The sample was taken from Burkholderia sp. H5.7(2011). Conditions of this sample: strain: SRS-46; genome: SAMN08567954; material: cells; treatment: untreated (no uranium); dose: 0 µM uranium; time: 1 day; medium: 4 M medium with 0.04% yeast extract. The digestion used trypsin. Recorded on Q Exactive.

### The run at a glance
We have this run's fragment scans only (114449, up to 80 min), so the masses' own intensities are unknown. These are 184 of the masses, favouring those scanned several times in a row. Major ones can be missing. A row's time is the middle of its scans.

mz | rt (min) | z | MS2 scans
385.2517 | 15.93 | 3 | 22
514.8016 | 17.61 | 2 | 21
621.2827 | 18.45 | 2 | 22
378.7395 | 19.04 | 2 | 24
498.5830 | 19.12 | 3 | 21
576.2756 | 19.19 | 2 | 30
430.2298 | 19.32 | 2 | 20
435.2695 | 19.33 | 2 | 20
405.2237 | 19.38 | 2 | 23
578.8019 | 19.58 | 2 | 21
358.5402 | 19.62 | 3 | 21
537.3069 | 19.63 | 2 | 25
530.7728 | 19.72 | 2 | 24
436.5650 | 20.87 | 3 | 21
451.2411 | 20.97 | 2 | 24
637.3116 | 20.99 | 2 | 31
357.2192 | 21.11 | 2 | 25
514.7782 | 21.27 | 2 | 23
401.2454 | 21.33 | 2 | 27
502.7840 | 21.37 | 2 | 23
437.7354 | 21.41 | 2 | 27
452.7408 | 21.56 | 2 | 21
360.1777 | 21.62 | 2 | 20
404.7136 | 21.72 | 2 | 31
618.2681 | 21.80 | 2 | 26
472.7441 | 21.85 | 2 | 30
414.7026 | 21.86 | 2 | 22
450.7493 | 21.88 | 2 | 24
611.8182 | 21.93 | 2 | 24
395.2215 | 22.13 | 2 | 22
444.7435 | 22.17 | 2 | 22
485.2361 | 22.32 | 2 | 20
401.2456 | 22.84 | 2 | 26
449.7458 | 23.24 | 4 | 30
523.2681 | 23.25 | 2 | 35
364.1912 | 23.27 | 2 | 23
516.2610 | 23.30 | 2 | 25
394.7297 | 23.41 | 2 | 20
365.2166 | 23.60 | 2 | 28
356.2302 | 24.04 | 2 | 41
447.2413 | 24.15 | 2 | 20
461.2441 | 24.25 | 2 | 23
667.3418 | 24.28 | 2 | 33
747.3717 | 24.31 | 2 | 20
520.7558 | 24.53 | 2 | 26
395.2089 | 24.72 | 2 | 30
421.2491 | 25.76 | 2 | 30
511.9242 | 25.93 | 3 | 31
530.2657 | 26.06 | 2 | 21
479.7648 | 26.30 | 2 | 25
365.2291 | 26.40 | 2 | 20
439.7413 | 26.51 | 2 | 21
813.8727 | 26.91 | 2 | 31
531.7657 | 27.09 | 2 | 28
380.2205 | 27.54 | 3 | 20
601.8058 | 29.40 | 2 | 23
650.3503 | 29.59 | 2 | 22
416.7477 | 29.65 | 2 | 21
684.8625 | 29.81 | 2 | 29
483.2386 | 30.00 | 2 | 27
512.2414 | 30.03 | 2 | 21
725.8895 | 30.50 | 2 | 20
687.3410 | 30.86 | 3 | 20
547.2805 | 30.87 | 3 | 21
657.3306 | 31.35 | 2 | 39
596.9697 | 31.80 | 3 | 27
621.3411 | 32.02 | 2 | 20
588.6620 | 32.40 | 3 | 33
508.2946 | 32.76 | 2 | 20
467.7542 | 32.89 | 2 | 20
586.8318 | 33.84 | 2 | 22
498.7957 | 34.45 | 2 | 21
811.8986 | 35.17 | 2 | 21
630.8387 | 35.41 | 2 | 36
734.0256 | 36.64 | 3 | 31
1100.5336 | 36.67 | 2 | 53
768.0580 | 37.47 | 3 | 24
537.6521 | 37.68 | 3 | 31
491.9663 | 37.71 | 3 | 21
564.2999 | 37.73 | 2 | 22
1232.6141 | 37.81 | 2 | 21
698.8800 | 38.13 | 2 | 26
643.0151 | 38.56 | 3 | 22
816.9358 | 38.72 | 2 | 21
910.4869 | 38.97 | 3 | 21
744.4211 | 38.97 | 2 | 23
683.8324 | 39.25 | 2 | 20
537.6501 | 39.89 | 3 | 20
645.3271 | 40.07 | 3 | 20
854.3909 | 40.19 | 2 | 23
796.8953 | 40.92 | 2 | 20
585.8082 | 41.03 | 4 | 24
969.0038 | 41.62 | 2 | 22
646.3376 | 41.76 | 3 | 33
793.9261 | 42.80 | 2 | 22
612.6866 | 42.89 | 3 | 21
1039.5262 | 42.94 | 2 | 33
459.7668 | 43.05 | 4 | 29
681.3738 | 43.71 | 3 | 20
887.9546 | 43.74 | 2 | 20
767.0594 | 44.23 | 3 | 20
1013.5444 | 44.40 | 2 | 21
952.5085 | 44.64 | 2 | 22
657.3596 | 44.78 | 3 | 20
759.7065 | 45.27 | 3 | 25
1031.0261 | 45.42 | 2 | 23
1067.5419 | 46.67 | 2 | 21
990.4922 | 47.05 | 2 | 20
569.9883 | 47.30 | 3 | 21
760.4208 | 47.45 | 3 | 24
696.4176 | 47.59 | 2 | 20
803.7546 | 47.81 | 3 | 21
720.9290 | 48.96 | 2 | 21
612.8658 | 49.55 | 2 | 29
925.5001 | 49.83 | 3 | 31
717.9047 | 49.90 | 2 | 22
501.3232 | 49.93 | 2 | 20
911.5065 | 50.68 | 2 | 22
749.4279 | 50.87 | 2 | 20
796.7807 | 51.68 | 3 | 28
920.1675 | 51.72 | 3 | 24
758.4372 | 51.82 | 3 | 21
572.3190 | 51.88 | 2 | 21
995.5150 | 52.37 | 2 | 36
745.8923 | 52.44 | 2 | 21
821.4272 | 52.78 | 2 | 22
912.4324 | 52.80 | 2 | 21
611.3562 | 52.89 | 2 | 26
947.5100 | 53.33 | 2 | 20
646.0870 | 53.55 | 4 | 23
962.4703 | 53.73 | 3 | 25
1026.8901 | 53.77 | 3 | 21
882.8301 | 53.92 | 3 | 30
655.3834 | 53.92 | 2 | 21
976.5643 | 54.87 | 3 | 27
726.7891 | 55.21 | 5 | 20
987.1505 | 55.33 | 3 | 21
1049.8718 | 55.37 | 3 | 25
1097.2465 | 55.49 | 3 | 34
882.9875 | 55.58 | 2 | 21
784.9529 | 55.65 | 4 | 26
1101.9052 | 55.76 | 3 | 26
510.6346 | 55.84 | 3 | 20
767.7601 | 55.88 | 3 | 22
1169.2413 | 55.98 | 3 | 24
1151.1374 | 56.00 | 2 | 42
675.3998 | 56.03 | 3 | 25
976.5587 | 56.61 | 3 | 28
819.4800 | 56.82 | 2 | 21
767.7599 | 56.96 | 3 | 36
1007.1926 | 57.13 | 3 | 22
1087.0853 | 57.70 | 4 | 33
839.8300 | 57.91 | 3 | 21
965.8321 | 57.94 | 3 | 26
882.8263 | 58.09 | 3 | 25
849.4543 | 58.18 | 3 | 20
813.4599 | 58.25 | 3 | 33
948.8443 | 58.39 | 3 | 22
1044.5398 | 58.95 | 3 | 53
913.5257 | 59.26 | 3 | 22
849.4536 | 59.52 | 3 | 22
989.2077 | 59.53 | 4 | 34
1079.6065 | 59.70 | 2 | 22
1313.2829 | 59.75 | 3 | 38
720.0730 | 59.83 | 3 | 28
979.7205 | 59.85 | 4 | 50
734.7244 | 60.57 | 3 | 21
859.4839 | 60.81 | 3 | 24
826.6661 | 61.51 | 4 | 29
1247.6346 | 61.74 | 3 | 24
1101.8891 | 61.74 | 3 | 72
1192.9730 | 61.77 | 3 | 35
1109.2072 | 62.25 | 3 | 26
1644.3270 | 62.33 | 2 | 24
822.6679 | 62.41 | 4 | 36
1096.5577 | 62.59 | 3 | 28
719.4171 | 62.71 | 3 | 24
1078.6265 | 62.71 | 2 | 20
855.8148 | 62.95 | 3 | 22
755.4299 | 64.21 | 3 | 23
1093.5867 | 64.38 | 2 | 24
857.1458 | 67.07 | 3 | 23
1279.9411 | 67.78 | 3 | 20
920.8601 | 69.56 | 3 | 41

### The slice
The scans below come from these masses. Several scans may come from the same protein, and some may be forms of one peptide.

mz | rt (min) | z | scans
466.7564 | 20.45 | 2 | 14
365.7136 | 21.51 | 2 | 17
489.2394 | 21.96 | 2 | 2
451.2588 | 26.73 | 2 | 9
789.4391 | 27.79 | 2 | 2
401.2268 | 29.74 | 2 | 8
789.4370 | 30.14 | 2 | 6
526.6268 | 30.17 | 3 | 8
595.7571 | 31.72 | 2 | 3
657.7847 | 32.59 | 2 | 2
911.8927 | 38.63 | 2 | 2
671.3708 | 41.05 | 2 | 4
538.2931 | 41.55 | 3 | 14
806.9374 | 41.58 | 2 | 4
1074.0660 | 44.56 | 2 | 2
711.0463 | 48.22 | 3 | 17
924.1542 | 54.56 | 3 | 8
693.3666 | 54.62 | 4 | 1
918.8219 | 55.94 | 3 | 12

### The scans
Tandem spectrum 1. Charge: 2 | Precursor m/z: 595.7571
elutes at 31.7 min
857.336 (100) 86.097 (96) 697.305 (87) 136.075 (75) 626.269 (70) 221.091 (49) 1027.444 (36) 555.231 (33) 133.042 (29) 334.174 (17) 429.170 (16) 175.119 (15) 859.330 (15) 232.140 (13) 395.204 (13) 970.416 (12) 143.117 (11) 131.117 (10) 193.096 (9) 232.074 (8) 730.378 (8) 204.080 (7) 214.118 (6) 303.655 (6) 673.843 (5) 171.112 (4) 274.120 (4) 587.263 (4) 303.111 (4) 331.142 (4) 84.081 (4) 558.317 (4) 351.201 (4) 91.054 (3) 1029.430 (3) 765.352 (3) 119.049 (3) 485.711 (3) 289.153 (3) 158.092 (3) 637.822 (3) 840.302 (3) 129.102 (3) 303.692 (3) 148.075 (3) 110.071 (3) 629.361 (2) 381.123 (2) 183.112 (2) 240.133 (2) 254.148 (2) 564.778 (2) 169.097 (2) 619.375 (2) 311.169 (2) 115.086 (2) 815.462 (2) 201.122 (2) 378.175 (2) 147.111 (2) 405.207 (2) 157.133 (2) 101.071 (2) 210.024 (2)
Peptide: YGLC(+57.02)AAC(+57.02)YGR
Est. probability: 0.99
From: DNA-directed RNA polymerase subunit beta' (rpoC, A0A2S8I1R0, Burkholderia cepacia)
Marked peaks:
  175.119 y1
  232.140 y2
  395.204 y3
  555.231 y4
  626.269 y5
  697.305 y6
  857.336 y7
  429.170 y7++
  970.416 y8
  485.711 y8++
  1027.444 y9
  221.091 b2
  334.174 b3
  158.092 y1-NH3
  378.175 y3-NH3
  840.302 y7-NH3
  193.096 a2
  143.117 int(GL-CO)
  171.112 int(GL)
  204.080 int(C(+57.02)A-CO)
  232.074 int(C(+57.02)A)
  274.120 int(LC(+57.02))
  303.111 int(C(+57.02)AA)
  331.142 int(GLC(+57.02))
  381.123 int(C(+57.02)YG)
  86.097 immonium L/I
  133.042 immonium C(cam)
  136.075 immonium Y

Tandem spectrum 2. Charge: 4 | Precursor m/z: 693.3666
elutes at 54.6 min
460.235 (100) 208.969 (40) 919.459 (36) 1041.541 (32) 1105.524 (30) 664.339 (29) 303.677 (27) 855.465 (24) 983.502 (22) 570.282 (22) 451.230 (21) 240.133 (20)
Peptide: GSLVNVGEAVGVIAAQSIGEPGTQLTM(+15.99)R
Est. probability: 0.60
Not ruled out: another sequence or form (0.40)
From: DNA-directed RNA polymerase subunit beta' (rpoC, A0A2S8I1R0, Burkholderia cepacia), if the peptide is right
Marked peaks:
  664.339 y5
  919.459 y8
  460.235 y8++
  1105.524 y10
  983.502 b11
  855.465 y8-CH4SO
  451.230 y8-H2O++
  240.133 b3-H2O

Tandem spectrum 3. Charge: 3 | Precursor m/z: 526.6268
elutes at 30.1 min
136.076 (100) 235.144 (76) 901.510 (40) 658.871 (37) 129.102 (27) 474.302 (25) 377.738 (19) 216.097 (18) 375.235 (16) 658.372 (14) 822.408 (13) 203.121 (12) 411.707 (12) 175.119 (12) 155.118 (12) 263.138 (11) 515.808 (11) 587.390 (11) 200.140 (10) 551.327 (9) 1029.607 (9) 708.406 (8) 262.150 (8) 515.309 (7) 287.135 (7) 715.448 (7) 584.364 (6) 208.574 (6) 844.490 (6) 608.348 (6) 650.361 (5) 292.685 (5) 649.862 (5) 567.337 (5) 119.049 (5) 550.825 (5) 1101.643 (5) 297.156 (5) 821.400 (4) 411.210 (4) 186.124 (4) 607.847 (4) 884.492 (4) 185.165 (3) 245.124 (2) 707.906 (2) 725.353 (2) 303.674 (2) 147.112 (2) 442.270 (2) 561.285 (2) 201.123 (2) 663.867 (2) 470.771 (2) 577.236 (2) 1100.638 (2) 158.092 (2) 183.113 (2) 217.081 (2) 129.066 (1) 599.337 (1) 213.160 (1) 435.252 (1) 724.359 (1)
Peptide: YVTNAKGEQIVISR
Est. probability: 0.99
From: DNA-directed RNA polymerase subunit beta' (rpoC, A0A2S8I1R0, Burkholderia cepacia)
Marked peaks:
  175.119 y1
  262.150 y2
  375.235 y3
  474.302 y4
  587.390 y5
  715.448 y6
  844.490 y7
  901.510 y8
  1029.607 y9
  515.309 y9++
  1100.638 y10
  550.825 y10++
  607.847 y11++
  658.372 y12++
  707.906 y13++
  263.138 b2
  658.871 b12++
  158.092 y1-NH3
  884.492 y8-NH3
  599.337 y11-NH3++
  245.124 b2-H2O
  649.862 b12-H2O++
  650.361 b12-NH3++
  235.144 a2
  183.113 int(VT-H2O)
  185.165 int(IV-CO)
  186.124 int(KG)
  200.140 int(AK)
  201.123 int(VT)
  213.160 int(IV)
  216.097 int(TN)
  287.135 int(TNA)
  136.076 immonium Y
  608.348 y11++ isotope

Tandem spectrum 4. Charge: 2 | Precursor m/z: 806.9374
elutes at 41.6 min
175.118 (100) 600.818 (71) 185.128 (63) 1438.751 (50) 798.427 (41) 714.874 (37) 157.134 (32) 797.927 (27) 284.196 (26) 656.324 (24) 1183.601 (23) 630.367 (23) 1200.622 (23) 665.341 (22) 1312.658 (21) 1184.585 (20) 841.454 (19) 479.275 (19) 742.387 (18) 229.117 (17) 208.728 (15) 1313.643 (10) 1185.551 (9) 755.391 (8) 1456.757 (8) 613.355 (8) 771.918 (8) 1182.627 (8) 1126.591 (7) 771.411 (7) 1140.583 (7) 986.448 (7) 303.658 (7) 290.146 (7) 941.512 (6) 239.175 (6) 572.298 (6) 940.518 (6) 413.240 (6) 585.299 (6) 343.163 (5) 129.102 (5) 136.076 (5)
Peptide: ALVEGGEVVEALRDR
Est. probability: 0.99
From: DNA-directed RNA polymerase subunit beta' (rpoC, A0A2S8I1R0, Burkholderia cepacia)
Marked peaks:
  175.118 y1
  290.146 y2
  630.367 y5
  479.275 y8++
  1200.622 y11
  600.818 y11++
  665.341 y12++
  714.874 y13++
  771.411 y14++
  185.128 b2
  284.196 b3
  413.240 b4
  656.324 b7
  755.391 b8
  1438.751 b14
  742.387 y6-NH3
  841.454 y7-NH3
  940.518 y8-NH3
  1126.591 y10-NH3
  1182.627 y11-H2O
  1183.601 y11-NH3
  157.134 a2
  797.927 precursor-H2O++
  798.427 precursor-NH3++
  229.117 int(VE)
  343.163 int(VEGG)
  771.918 y14++ isotope

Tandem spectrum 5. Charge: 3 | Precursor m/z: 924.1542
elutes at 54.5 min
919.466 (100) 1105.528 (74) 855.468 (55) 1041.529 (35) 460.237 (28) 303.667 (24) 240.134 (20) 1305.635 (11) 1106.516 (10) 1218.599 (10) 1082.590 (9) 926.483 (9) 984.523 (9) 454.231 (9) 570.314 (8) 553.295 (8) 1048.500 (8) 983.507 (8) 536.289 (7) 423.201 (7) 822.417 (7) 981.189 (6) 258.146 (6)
Peptide: GSLVNVGEAVGVIAAQSIGEPGTQLTM(+15.99)R
Est. probability: 0.90
From: DNA-directed RNA polymerase subunit beta' (rpoC, A0A2S8I1R0, Burkholderia cepacia)
Marked peaks:
  423.201 y3
  536.289 y4
  822.417 y7
  919.466 y8
  460.237 y8++
  1048.500 y9
  1105.528 y10
  1218.599 y11
  1305.635 y12
  258.146 b3
  570.314 b6
  926.483 b10
  983.507 b11
  1082.590 b12
  855.468 y8-CH4SO
  1041.529 y10-CH4SO
  240.134 b3-H2O
  454.231 b5-NH3
  553.295 b6-NH3

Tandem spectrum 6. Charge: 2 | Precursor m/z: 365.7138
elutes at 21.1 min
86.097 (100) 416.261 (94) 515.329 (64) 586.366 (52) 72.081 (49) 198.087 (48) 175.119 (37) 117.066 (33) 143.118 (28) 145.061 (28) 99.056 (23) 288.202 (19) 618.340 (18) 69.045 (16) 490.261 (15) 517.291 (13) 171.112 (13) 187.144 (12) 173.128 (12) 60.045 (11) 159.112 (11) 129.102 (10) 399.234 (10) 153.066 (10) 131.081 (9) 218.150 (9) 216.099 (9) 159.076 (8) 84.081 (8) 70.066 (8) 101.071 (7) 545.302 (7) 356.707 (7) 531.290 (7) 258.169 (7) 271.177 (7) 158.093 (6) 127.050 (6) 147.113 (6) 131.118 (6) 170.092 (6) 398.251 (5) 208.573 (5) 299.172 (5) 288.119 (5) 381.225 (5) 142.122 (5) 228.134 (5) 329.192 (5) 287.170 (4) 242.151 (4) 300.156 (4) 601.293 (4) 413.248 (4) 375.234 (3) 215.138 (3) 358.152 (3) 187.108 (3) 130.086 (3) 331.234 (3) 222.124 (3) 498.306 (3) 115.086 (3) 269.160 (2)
Peptide: GSAVQIR
Est. probability: 0.85
Not ruled out: another sequence or form (0.15)
From: DNA-directed RNA polymerase subunit beta' (rpoC, A0A2S8I1R0, Burkholderia cepacia)
Marked peaks:
  175.119 y1
  288.202 y2
  416.261 y3
  515.329 y4
  258.169 y4++
  586.366 y5
  145.061 b2
  216.099 b3
  158.093 y1-NH3
  271.177 y2-NH3
  398.251 y3-H2O
  399.234 y3-NH3
  498.306 y4-NH3
  127.050 b2-H2O
  198.087 b3-H2O
  117.066 a2
  356.707 precursor-H2O++
  131.081 int(SA-CO)
  143.118 int(AV-CO)
  159.076 int(SA)
  171.112 int(AV)
  228.134 int(VQ)
  242.151 int(QI)
  299.172 int(AVQ)
  60.045 immonium S
  72.081 immonium V
  86.097 immonium L/I
  101.071 immonium Q

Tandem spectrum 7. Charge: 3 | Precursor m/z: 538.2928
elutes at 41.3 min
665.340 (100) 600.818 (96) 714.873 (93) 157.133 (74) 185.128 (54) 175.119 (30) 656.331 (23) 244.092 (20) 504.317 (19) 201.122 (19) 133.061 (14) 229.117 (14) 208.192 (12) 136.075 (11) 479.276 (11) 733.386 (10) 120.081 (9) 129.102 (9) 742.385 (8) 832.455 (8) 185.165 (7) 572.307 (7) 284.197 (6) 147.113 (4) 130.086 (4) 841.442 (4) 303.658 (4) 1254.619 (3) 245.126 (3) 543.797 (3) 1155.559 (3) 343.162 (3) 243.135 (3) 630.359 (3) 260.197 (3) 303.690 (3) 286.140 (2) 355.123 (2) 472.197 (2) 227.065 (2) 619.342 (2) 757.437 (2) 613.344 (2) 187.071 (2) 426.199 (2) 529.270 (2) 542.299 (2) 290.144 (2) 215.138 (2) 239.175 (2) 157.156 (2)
The same neutral mass as scan 4, at another charge and at about the same time. Shared peaks include scan 4's b2, b3, y1, y2, y8++, y11++, y12++ and y13++.
Peptide: ALVEGGEVVEALRDR
Est. probability: 0.99
From: DNA-directed RNA polymerase subunit beta' (rpoC, A0A2S8I1R0, Burkholderia cepacia)
Marked peaks:
  175.119 y1
  290.144 y2
  479.276 y8++
  543.797 y9++
  572.307 y10++
  600.818 y11++
  665.340 y12++
  714.873 y13++
  185.128 b2
  284.197 b3
  542.299 y4-NH3
  613.344 y5-NH3
  742.385 y6-NH3
  841.442 y7-NH3
  157.133 a2
  187.071 int(EG)
  201.122 int(VE-CO)
  229.117 int(VE)
  244.092 int(EGG)
  286.140 int(VEG)
  343.162 int(VEGG)

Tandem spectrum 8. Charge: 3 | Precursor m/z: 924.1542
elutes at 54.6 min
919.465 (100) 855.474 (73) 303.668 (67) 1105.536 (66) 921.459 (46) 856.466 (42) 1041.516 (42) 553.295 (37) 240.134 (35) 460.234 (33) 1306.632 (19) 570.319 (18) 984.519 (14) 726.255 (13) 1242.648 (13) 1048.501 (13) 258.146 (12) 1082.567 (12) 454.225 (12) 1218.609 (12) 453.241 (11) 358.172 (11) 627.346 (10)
The same precursor as scan 5 and at about the same time. The peaks in common include scan 5's b3, b6, b12, y8, y8++, y9, y10 and y11.
Peptide: GSLVNVGEAVGVIAAQSIGEPGTQLTM(+15.99)R
Est. probability: 0.90
From: DNA-directed RNA polymerase subunit beta' (rpoC, A0A2S8I1R0, Burkholderia cepacia)
Marked peaks:
  919.465 y8
  460.234 y8++
  1048.501 y9
  1105.536 y10
  1218.609 y11
  258.146 b3
  570.319 b6
  627.346 b7
  1082.567 b12
  240.134 b3-H2O
  453.241 b5-H2O
  454.225 b5-NH3
  553.295 b6-NH3
  358.172 int(AAQS)

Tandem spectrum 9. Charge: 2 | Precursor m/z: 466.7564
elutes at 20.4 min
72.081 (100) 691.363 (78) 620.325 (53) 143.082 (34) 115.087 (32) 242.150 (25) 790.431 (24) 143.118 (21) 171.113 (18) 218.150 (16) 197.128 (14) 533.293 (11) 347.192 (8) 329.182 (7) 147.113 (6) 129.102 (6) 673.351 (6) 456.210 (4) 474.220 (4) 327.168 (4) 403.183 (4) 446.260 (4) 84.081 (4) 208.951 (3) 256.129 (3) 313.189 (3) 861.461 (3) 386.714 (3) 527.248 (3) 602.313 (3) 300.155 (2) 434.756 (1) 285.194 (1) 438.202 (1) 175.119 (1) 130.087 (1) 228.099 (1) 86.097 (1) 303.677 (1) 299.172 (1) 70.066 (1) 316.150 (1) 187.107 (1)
Peptide: AAVASSVEAK
Est. probability: 0.99
From: DNA-directed RNA polymerase subunit beta' (rpoC, A0A2S8I1R0, Burkholderia cepacia)
Marked peaks:
  147.113 y1
  218.150 y2
  347.192 y3
  446.260 y4
  533.293 y5
  620.325 y6
  691.363 y7
  790.431 y8
  861.461 y9
  143.082 b2
  242.150 b3
  313.189 b4
  129.102 y1-H2O
  130.087 y1-NH3
  329.182 y3-H2O
  602.313 y6-H2O
  673.351 y7-H2O
  386.714 y8-H2O++
  115.087 a2
  285.194 a4
  143.118 int(AV-CO)
  171.113 int(AV)
  187.107 int(SV)
  300.155 int(VEA)
  316.150 int(SVE)
  403.183 int(SSVE)
  72.081 immonium V
  84.081 immonium K-NH3

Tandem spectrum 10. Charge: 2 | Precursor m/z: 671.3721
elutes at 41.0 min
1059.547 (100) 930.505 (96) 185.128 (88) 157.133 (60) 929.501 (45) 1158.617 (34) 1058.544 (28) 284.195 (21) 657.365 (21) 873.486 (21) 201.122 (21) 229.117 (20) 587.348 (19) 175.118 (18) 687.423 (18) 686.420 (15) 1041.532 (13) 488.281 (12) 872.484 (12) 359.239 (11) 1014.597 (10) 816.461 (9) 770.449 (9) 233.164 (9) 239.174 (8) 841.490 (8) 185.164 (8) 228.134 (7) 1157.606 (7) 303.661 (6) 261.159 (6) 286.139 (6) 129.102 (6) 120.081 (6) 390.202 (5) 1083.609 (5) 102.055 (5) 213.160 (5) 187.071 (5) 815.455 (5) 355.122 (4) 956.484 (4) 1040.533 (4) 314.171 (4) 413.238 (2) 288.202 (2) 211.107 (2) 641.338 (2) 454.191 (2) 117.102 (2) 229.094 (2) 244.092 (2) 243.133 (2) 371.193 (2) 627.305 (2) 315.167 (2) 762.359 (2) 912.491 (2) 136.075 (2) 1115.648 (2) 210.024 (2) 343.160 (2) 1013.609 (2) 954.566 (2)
Compared with scan 7, this peptide measures about 271.13 Da lighter. Recurring here: scan 7's b2, b3 and y1.
Peptide: ALVEGGEVVEALR
Est. probability: 0.99
From: DNA-directed RNA polymerase subunit beta' (rpoC, A0A2S8I1R0, Burkholderia cepacia)
Marked peaks:
  175.118 y1
  288.202 y2
  359.239 y3
  488.281 y4
  587.348 y5
  686.420 y6
  815.455 y7
  872.484 y8
  929.501 y9
  1058.544 y10
  1157.606 y11
  185.128 b2
  284.195 b3
  413.238 b4
  1040.533 y10-H2O
  157.133 a2
  185.164 int(LV-CO)
  187.071 int(EG)
  201.122 int(VE-CO)
  211.107 int(VE-H2O)
  213.160 int(LV)
  229.117 int(VE)
  244.092 int(EGG)
  286.139 int(VEG)
  314.171 int(EAL)
  343.160 int(VEGG)
  102.055 immonium E

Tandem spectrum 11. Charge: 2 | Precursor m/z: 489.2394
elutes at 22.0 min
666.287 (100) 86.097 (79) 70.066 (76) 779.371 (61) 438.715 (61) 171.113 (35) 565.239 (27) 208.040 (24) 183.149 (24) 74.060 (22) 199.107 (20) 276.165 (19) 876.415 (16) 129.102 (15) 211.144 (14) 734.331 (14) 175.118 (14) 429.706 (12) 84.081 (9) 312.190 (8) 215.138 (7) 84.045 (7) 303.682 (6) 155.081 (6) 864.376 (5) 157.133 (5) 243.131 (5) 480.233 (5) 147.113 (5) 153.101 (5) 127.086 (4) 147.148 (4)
Peptide: TPLTC(+57.02)ETR
Est. probability: 0.99
From: DNA-directed RNA polymerase subunit beta' (rpoC, A0A2S8I1R0, Burkholderia cepacia)
Marked peaks:
  175.118 y1
  276.165 y2
  565.239 y4
  666.287 y5
  779.371 y6
  876.415 y7
  438.715 y7++
  199.107 b2
  312.190 b3
  429.706 y7-H2O++
  74.060 a1
  171.113 a2
  480.233 precursor-H2O++
  183.149 int(PL-CO)
  211.144 int(PL)
  215.138 int(LT)
  70.066 immonium P
  84.045 immonium E-H2O
  86.097 immonium L/I

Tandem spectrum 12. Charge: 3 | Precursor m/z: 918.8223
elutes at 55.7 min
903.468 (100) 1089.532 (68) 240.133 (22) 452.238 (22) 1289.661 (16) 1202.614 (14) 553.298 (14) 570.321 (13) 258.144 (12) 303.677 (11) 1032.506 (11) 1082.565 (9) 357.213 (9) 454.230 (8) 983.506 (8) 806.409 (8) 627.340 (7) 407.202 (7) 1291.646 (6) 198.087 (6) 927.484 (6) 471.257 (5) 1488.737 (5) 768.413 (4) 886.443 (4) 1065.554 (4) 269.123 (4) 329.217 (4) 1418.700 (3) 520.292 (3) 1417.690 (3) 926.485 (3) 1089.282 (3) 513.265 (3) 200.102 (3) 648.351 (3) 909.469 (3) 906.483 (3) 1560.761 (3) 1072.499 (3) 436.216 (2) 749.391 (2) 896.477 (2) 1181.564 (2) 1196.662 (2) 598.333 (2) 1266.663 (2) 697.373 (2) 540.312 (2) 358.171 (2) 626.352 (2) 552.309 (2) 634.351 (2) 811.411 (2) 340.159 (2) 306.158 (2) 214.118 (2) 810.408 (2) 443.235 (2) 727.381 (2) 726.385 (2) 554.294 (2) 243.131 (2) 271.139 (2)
Against scan 5, the neutral mass is about 16.00 Da lighter. Shared peaks include that scan's b3, b6, b10 and b11. Shifted by that mass, divided by the ion's charge: that scan's y3 to 407.202, y4 to 520.292, y7 to 806.409, y8 to 903.468, y8++ to 452.238.
Peptide: GSLVNVGEAVGVIAAQSIGEPGTQLTMR
Est. probability: 0.99
From: DNA-directed RNA polymerase subunit beta' (rpoC, A0A2S8I1R0, Burkholderia cepacia)
Marked peaks:
  306.158 y2
  407.202 y3
  520.292 y4
  648.351 y5
  749.391 y6
  806.409 y7
  903.468 y8
  452.238 y8++
  1032.506 y9
  1089.532 y10
  1202.614 y11
  1289.661 y12
  1417.690 y13
  1488.737 y14
  258.144 b3
  357.213 b4
  471.257 b5
  570.321 b6
  627.340 b7
  926.485 b10
  983.506 b11
  1082.565 b12
  886.443 y8-NH3
  443.235 y8-H2O++
  1072.499 y10-NH3
  906.483 y18-NH3++
  240.133 b3-H2O
  454.230 b5-NH3
  552.309 b6-H2O
  553.298 b6-NH3
  810.408 b9-NH3
  909.469 b10-NH3
  1065.554 b12-NH3
  329.217 a4
  200.102 int(AQ)
  214.118 int(VN)
  271.139 int(NVG)
  358.171 int(AAQS)
  811.411 b9-NH3 isotope
  1418.700 y13 isotope

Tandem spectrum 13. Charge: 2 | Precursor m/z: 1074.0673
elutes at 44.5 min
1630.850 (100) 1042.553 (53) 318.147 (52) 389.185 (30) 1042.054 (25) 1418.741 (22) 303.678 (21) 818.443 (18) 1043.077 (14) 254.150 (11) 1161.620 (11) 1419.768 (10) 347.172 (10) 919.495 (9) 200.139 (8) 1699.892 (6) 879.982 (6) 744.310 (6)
Peptide: GLM(+15.99)AKPDGSIIETPITANFR
Est. probability: 0.90
From: DNA-directed RNA polymerase subunit beta' (rpoC, A0A2S8I1R0, Burkholderia cepacia)
Marked peaks:
  818.443 y7
  919.495 y8
  1161.620 y10
  1418.741 y13
  1630.850 y15
  879.982 y16++
  318.147 b3
  389.185 b4
  254.150 b3-CH4SO
  1042.054 precursor-CH4SO++
  200.139 int(AK)
  347.172 int(M(+15.99)AK)
  1042.553 precursor-CH4SO++ isotope

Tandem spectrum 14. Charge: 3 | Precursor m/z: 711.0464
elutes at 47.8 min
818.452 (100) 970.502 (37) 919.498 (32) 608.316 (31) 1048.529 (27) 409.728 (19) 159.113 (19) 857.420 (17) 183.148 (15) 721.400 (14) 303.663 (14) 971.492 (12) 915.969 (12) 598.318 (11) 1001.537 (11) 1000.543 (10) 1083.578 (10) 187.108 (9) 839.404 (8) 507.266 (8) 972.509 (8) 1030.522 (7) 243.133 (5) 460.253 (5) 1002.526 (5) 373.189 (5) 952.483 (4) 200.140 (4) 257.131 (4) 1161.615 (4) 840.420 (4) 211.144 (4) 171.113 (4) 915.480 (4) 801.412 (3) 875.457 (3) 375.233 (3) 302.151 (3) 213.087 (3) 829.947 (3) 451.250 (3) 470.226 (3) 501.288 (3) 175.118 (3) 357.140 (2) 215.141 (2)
Against scan 13, this peptide measures about 16.00 Da lighter. Shared peaks include scan 13's y7, y8 and y10. Moved by the same mass: scan 13's b3 to 302.151, b4 to 373.189.
Peptide: GLMAKPDGSIIETPITANFR
Est. probability: 0.99
From: DNA-directed RNA polymerase subunit beta' (rpoC, A0A2S8I1R0, Burkholderia cepacia)
Marked peaks:
  175.118 y1
  507.266 y4
  608.316 y5
  721.400 y6
  818.452 y7
  409.728 y7++
  919.498 y8
  460.253 y8++
  1048.529 y9
  1161.615 y10
  915.480 y17++
  171.113 b2
  302.151 b3
  373.189 b4
  501.288 b5
  857.420 b9
  970.502 b10
  1083.578 b11
  801.412 y7-NH3
  451.250 y8-H2O++
  1030.522 y9-H2O
  972.509 y18-NH3++
  839.404 b9-H2O
  952.483 b10-H2O
  183.148 int(PI-CO)
  200.140 int(AK)
  211.144 int(PI)
  213.087 int(PD)
  243.133 int(IE)
  357.140 int(PDGS)
  470.226 int(PDGSI)

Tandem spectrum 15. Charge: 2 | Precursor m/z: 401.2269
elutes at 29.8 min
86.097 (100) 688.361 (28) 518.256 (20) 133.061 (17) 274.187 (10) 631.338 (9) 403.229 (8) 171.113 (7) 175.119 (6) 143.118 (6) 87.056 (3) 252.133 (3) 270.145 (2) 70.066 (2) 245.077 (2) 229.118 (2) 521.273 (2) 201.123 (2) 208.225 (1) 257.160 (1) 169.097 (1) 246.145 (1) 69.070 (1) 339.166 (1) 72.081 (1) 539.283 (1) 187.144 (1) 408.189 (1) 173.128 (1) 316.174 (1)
Peptide: LGIDEVR
Est. probability: 0.99
From: DNA-directed RNA polymerase subunit beta' (rpoC, A0A2S8I1R0, Burkholderia cepacia)
Marked peaks:
  175.119 y1
  274.187 y2
  403.229 y3
  518.256 y4
  631.338 y5
  316.174 y5++
  688.361 y6
  171.113 b2
  257.160 y2-NH3
  143.118 a2
  201.123 int(ID-CO)
  229.118 int(ID)
  245.077 int(DE)
  72.081 immonium V
  86.097 immonium L/I

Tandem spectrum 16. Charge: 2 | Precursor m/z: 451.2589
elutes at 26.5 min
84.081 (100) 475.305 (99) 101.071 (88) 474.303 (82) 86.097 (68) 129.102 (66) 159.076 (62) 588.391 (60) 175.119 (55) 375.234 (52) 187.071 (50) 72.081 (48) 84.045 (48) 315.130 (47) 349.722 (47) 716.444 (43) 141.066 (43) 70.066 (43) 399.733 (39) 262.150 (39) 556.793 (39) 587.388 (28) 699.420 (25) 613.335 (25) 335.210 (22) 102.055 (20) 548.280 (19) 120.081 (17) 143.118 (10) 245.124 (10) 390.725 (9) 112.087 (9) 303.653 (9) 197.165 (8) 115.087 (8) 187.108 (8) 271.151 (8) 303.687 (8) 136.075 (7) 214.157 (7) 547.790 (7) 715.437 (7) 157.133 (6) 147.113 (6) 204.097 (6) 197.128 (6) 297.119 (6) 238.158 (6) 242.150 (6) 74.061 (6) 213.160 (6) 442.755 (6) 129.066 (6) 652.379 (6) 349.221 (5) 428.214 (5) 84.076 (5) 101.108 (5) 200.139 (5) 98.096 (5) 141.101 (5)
Against scan 3, the neutral mass is about 676.36 Da lighter. Recurring here: that scan's y1, y2, y3, y4 and y5.
Peptide: GEQIVISR
Est. probability: 0.99
From: DNA-directed RNA polymerase subunit beta' (rpoC, A0A2S8I1R0, Burkholderia cepacia)
Marked peaks:
  175.119 y1
  262.150 y2
  375.234 y3
  474.303 y4
  587.388 y5
  187.071 b2
  315.130 b3
  428.214 b4
  245.124 y2-NH3
  349.221 y6-H2O++
  297.119 b3-H2O
  159.076 a2
  72.081 immonium V
  84.045 immonium E-H2O
  86.097 immonium L/I
  101.071 immonium Q
  102.055 immonium E
  112.087 immonium R-NH3

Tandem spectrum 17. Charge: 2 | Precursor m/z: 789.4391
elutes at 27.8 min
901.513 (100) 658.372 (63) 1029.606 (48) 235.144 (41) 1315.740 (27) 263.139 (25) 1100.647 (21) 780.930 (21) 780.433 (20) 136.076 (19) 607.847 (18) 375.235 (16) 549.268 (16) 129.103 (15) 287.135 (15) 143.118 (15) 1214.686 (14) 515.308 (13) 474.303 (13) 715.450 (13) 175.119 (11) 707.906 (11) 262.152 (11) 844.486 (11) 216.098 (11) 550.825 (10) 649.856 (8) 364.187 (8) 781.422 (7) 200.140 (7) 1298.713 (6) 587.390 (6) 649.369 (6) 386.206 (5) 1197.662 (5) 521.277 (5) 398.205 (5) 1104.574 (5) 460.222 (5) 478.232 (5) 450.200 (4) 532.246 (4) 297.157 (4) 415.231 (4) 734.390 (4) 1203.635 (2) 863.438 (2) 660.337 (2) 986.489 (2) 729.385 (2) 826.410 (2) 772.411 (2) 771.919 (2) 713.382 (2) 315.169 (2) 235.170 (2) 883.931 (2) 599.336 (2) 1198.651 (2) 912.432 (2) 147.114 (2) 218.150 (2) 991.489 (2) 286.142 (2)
The same neutral mass as scan 3, at another charge, but 2 min earlier. Shared peaks include scan 3's y8, y9, y9++, y10, y10++, y11++, y12++ and y13++.
Peptide: YVTNAKGEQIVISR
Est. probability: 0.99
From: DNA-directed RNA polymerase subunit beta' (rpoC, A0A2S8I1R0, Burkholderia cepacia)
Marked peaks:
  175.119 y1
  262.152 y2
  375.235 y3
  474.303 y4
  587.390 y5
  715.450 y6
  844.486 y7
  901.513 y8
  1029.606 y9
  515.308 y9++
  1100.647 y10
  550.825 y10++
  1214.686 y11
  607.847 y11++
  1315.740 y12
  658.372 y12++
  707.906 y13++
  263.139 b2
  364.187 b3
  478.232 b4
  549.268 b5
  734.390 b7
  863.438 b8
  991.489 b9
  1104.574 b10
  1203.635 b11
  1197.662 y11-NH3
  599.336 y11-NH3++
  649.369 y12-H2O++
  460.222 b4-H2O
  532.246 b5-NH3
  660.337 b6-NH3
  1298.713 b12-H2O
  649.856 b12-H2O++
  235.144 a2
  521.277 a5
  780.433 precursor-H2O++
  780.930 precursor-NH3++
  200.140 int(AK)
  216.098 int(TN)
  287.135 int(TNA)
  297.157 int(VTN-H2O)
  315.169 int(VTN)
  386.206 int(VTNA)
  415.231 int(TNAK)
  136.076 immonium Y

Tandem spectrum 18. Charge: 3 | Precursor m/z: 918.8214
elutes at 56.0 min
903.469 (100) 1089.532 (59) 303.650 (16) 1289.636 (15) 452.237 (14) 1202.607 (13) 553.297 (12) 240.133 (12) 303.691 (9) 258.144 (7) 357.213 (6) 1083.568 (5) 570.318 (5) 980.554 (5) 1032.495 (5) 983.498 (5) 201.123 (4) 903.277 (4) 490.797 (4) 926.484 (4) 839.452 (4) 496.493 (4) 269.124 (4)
Same precursor as scan 12 and at about the same time. Recurring here: scan 12's b10, b11, y8, y8++, y9, y10, y11 and y12.
Peptide: GSLVNVGEAVGVIAAQSIGEPGTQLTMR
Est. probability: 0.90
From: DNA-directed RNA polymerase subunit beta' (rpoC, A0A2S8I1R0, Burkholderia cepacia)
Marked peaks:
  903.469 y8
  452.237 y8++
  1032.495 y9
  1089.532 y10
  1202.607 y11
  1289.636 y12
  258.144 b3
  357.213 b4
  570.318 b6
  926.484 b10
  983.498 b11
  240.133 b3-H2O
  553.297 b6-NH3
  201.123 int(SL)

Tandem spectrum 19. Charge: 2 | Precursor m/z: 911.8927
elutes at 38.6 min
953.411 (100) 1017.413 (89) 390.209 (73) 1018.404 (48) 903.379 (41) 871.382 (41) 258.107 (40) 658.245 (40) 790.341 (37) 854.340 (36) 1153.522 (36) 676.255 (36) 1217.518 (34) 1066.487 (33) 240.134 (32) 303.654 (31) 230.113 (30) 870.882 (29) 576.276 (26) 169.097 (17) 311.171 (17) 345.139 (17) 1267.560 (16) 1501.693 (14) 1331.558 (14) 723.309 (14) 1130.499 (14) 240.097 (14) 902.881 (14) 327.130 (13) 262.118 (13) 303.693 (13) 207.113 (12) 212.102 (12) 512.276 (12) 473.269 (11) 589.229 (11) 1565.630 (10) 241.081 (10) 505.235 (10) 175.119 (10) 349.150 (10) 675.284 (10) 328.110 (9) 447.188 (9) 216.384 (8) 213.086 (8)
Peptide: QESFNSIYMM(+15.99)ADSGAR
Est. probability: 0.95
From: DNA-directed RNA polymerase subunit beta' (rpoC, A0A2S8I1R0, Burkholderia cepacia)
Marked peaks:
  175.119 y1
  390.209 y4
  505.235 y5
  576.276 y6
  723.309 y7
  854.340 y8
  1017.413 y9
  1130.499 y10
  1217.518 y11
  1331.558 y12
  258.107 b2
  345.139 b3
  953.411 y9-CH4SO
  1153.522 y11-CH4SO
  240.097 b2-H2O
  241.081 b2-NH3
  327.130 b3-H2O
  328.110 b3-NH3
  589.229 b5-NH3
  675.284 b6-H2O
  676.255 b6-NH3
  230.113 a2
  902.881 precursor-H2O++
  903.379 precursor-NH3++
  262.118 int(FN)
  349.150 int(SFN)

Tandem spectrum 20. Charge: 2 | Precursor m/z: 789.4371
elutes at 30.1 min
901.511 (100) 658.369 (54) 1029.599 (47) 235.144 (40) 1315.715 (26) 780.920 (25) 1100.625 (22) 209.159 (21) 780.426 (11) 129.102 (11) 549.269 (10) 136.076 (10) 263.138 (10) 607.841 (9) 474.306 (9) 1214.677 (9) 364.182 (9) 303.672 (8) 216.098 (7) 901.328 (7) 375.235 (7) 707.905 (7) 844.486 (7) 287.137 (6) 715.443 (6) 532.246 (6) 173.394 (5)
Same neutral mass as scan 3, at another charge and at about the same time. Recurring here: that scan's y6, y7, y8, y9, y10, y11++, y12++ and y13++.
Peptide: YVTNAKGEQIVISR
Est. probability: 0.99
From: DNA-directed RNA polymerase subunit beta' (rpoC, A0A2S8I1R0, Burkholderia cepacia)
Marked peaks:
  375.235 y3
  474.306 y4
  715.443 y6
  844.486 y7
  901.511 y8
  1029.599 y9
  1100.625 y10
  1214.677 y11
  607.841 y11++
  1315.715 y12
  658.369 y12++
  707.905 y13++
  263.138 b2
  364.182 b3
  549.269 b5
  532.246 b5-NH3
  235.144 a2
  780.426 precursor-H2O++
  780.920 precursor-NH3++
  216.098 int(TN)
  287.137 int(TNA)
  136.076 immonium Y

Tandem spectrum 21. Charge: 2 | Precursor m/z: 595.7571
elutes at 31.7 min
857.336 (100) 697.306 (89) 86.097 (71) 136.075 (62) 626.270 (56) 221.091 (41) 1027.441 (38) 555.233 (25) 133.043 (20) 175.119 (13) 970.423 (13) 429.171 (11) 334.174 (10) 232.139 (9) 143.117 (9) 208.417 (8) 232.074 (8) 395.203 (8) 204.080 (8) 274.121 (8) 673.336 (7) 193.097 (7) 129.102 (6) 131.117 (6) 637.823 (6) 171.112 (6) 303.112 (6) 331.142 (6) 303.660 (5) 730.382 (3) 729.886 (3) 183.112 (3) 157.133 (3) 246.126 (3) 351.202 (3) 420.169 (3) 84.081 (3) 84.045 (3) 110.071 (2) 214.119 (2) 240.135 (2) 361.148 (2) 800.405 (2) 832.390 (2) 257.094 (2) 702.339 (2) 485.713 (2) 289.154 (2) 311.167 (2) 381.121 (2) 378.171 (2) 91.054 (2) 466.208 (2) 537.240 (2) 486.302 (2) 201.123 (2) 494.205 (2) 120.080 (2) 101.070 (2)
Same precursor as scan 1 and at about the same time. The peaks in common include that scan's y4, y5, y6, y7, y7++, y8, y8++ and y9.
Peptide: YGLC(+57.02)AAC(+57.02)YGR
Est. probability: 0.99
From: DNA-directed RNA polymerase subunit beta' (rpoC, A0A2S8I1R0, Burkholderia cepacia)
Marked peaks:
  175.119 y1
  232.139 y2
  395.203 y3
  555.233 y4
  626.270 y5
  697.306 y6
  857.336 y7
  429.171 y7++
  970.423 y8
  485.713 y8++
  1027.441 y9
  221.091 b2
  334.174 b3
  494.205 b4
  378.171 y3-NH3
  193.097 a2
  466.208 a4
  143.117 int(GL-CO)
  171.112 int(GL)
  204.080 int(C(+57.02)A-CO)
  232.074 int(C(+57.02)A)
  246.126 int(LC(+57.02)-CO)
  274.121 int(LC(+57.02))
  303.112 int(C(+57.02)AA)
  331.142 int(GLC(+57.02))
  381.121 int(C(+57.02)YG)
  86.097 immonium L/I
  133.043 immonium C(cam)
  136.075 immonium Y

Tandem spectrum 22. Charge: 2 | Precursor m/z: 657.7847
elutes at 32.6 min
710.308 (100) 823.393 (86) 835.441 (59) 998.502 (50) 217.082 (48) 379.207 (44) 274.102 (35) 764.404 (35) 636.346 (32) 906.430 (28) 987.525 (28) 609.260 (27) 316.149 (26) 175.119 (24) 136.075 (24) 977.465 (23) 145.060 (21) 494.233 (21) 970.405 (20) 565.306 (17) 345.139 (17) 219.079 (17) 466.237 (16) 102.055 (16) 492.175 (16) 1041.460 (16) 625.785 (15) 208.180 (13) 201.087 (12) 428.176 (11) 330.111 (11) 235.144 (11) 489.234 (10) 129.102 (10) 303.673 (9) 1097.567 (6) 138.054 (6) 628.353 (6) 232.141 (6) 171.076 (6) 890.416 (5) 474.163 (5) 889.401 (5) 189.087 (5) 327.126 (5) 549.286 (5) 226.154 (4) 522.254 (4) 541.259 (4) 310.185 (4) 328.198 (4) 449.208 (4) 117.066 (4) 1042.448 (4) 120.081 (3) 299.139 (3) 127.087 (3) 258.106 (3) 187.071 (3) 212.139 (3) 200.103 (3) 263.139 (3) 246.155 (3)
Peptide: SGEAM(+15.99)ITDDFGR
Est. probability: 0.99
From: DNA-directed RNA polymerase subunit beta' (rpoC, A0A2S8I1R0, Burkholderia cepacia)
Marked peaks:
  175.119 y1
  232.141 y2
  379.207 y3
  494.233 y4
  609.260 y5
  710.308 y6
  823.393 y7
  1041.460 y9
  145.060 b2
  274.102 b3
  345.139 b4
  492.175 b5
  906.430 y8-CH4SO
  977.465 y9-CH4SO
  327.126 b4-H2O
  428.176 b5-CH4SO
  474.163 b5-H2O
  541.259 b6-CH4SO
  117.066 a2
  625.785 precursor-CH4SO++
  187.071 int(GE)
  201.087 int(EA)
  219.079 int(AM(+15.99))
  258.106 int(GEA)
  102.055 immonium E
  120.081 immonium F
Another precursor seems to contribute: TDVYAQAVYQR (2+, m/z 657.33): b2 217.082, b3 316.149, y3 466.237, y4 565.306, y5 636.346, y6 764.404, y7 835.441, y8 998.502, y9 1097.567

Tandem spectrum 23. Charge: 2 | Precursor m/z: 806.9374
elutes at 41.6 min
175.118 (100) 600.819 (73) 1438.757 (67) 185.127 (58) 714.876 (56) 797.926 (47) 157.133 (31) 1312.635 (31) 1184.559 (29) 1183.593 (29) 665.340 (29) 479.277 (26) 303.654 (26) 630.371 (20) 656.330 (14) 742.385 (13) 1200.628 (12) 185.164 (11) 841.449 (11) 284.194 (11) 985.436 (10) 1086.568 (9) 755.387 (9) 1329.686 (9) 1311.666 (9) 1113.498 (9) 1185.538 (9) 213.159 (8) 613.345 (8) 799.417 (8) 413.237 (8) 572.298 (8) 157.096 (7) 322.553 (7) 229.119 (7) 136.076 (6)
The same precursor as scan 4 and at about the same time. Recurring here: scan 4's b14, y1, y5, y8++, y11, y11++, y12++ and y13++.
Peptide: ALVEGGEVVEALRDR
Est. probability: 0.99
From: DNA-directed RNA polymerase subunit beta' (rpoC, A0A2S8I1R0, Burkholderia cepacia)
Marked peaks:
  175.118 y1
  630.371 y5
  479.277 y8++
  1200.628 y11
  600.819 y11++
  1329.686 y12
  665.340 y12++
  714.876 y13++
  185.127 b2
  284.194 b3
  413.237 b4
  656.330 b7
  755.387 b8
  1438.757 b14
  613.345 y5-NH3
  742.385 y6-NH3
  841.449 y7-NH3
  1183.593 y11-NH3
  1311.666 y12-H2O
  1312.635 y12-NH3
  157.133 a2
  797.926 precursor-H2O++
  185.164 int(LV-CO)
  213.159 int(LV)
  229.119 int(VE)

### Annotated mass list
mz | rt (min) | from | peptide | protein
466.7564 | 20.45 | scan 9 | AAVASSVEAK | rpoC
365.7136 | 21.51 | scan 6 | GSAVQIR | rpoC
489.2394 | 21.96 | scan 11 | TPLTC(+57.02)ETR | rpoC
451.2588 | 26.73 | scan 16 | GEQIVISR | rpoC
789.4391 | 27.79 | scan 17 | YVTNAKGEQIVISR | rpoC
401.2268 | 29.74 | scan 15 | LGIDEVR | rpoC
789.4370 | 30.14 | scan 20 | YVTNAKGEQIVISR | rpoC
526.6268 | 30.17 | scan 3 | YVTNAKGEQIVISR | rpoC
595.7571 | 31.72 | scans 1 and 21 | YGLC(+57.02)AAC(+57.02)YGR | rpoC
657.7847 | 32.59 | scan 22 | SGEAM(+15.99)ITDDFGR | rpoC
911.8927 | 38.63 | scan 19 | QESFNSIYMM(+15.99)ADSGAR | rpoC
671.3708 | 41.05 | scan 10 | ALVEGGEVVEALR | rpoC
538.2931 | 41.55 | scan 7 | ALVEGGEVVEALRDR | rpoC
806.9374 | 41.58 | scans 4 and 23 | ALVEGGEVVEALRDR | rpoC
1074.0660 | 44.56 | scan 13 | GLM(+15.99)AKPDGSIIETPITANFR | rpoC
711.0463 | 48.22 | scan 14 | GLMAKPDGSIIETPITANFR | rpoC
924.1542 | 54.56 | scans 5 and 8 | GSLVNVGEAVGVIAAQSIGEPGTQLTM(+15.99)R | rpoC
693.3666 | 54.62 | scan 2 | GSLVNVGEAVGVIAAQSIGEPGTQLTM(+15.99)R (uncertain) | rpoC, if the peptide is right
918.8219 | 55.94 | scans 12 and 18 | GSLVNVGEAVGVIAAQSIGEPGTQLTMR | rpoC

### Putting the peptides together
- Scans 1, 3, 4, 5, 6, 7, 8, 9, 10, 11, 12, 13, 14, 15, 16, 17, 18, 19, 20, 21, 22 and 23: 13 peptides of DNA-directed RNA polymerase subunit beta' (rpoC, A0A2S8I1R0, Burkholderia cepacia). These scans cover residues 721-743, 750-769, 829-843, 880-886, 889-906, 911-938, 949-958 and 971-996 of its 1415 residues. Scan 2 may belong here too.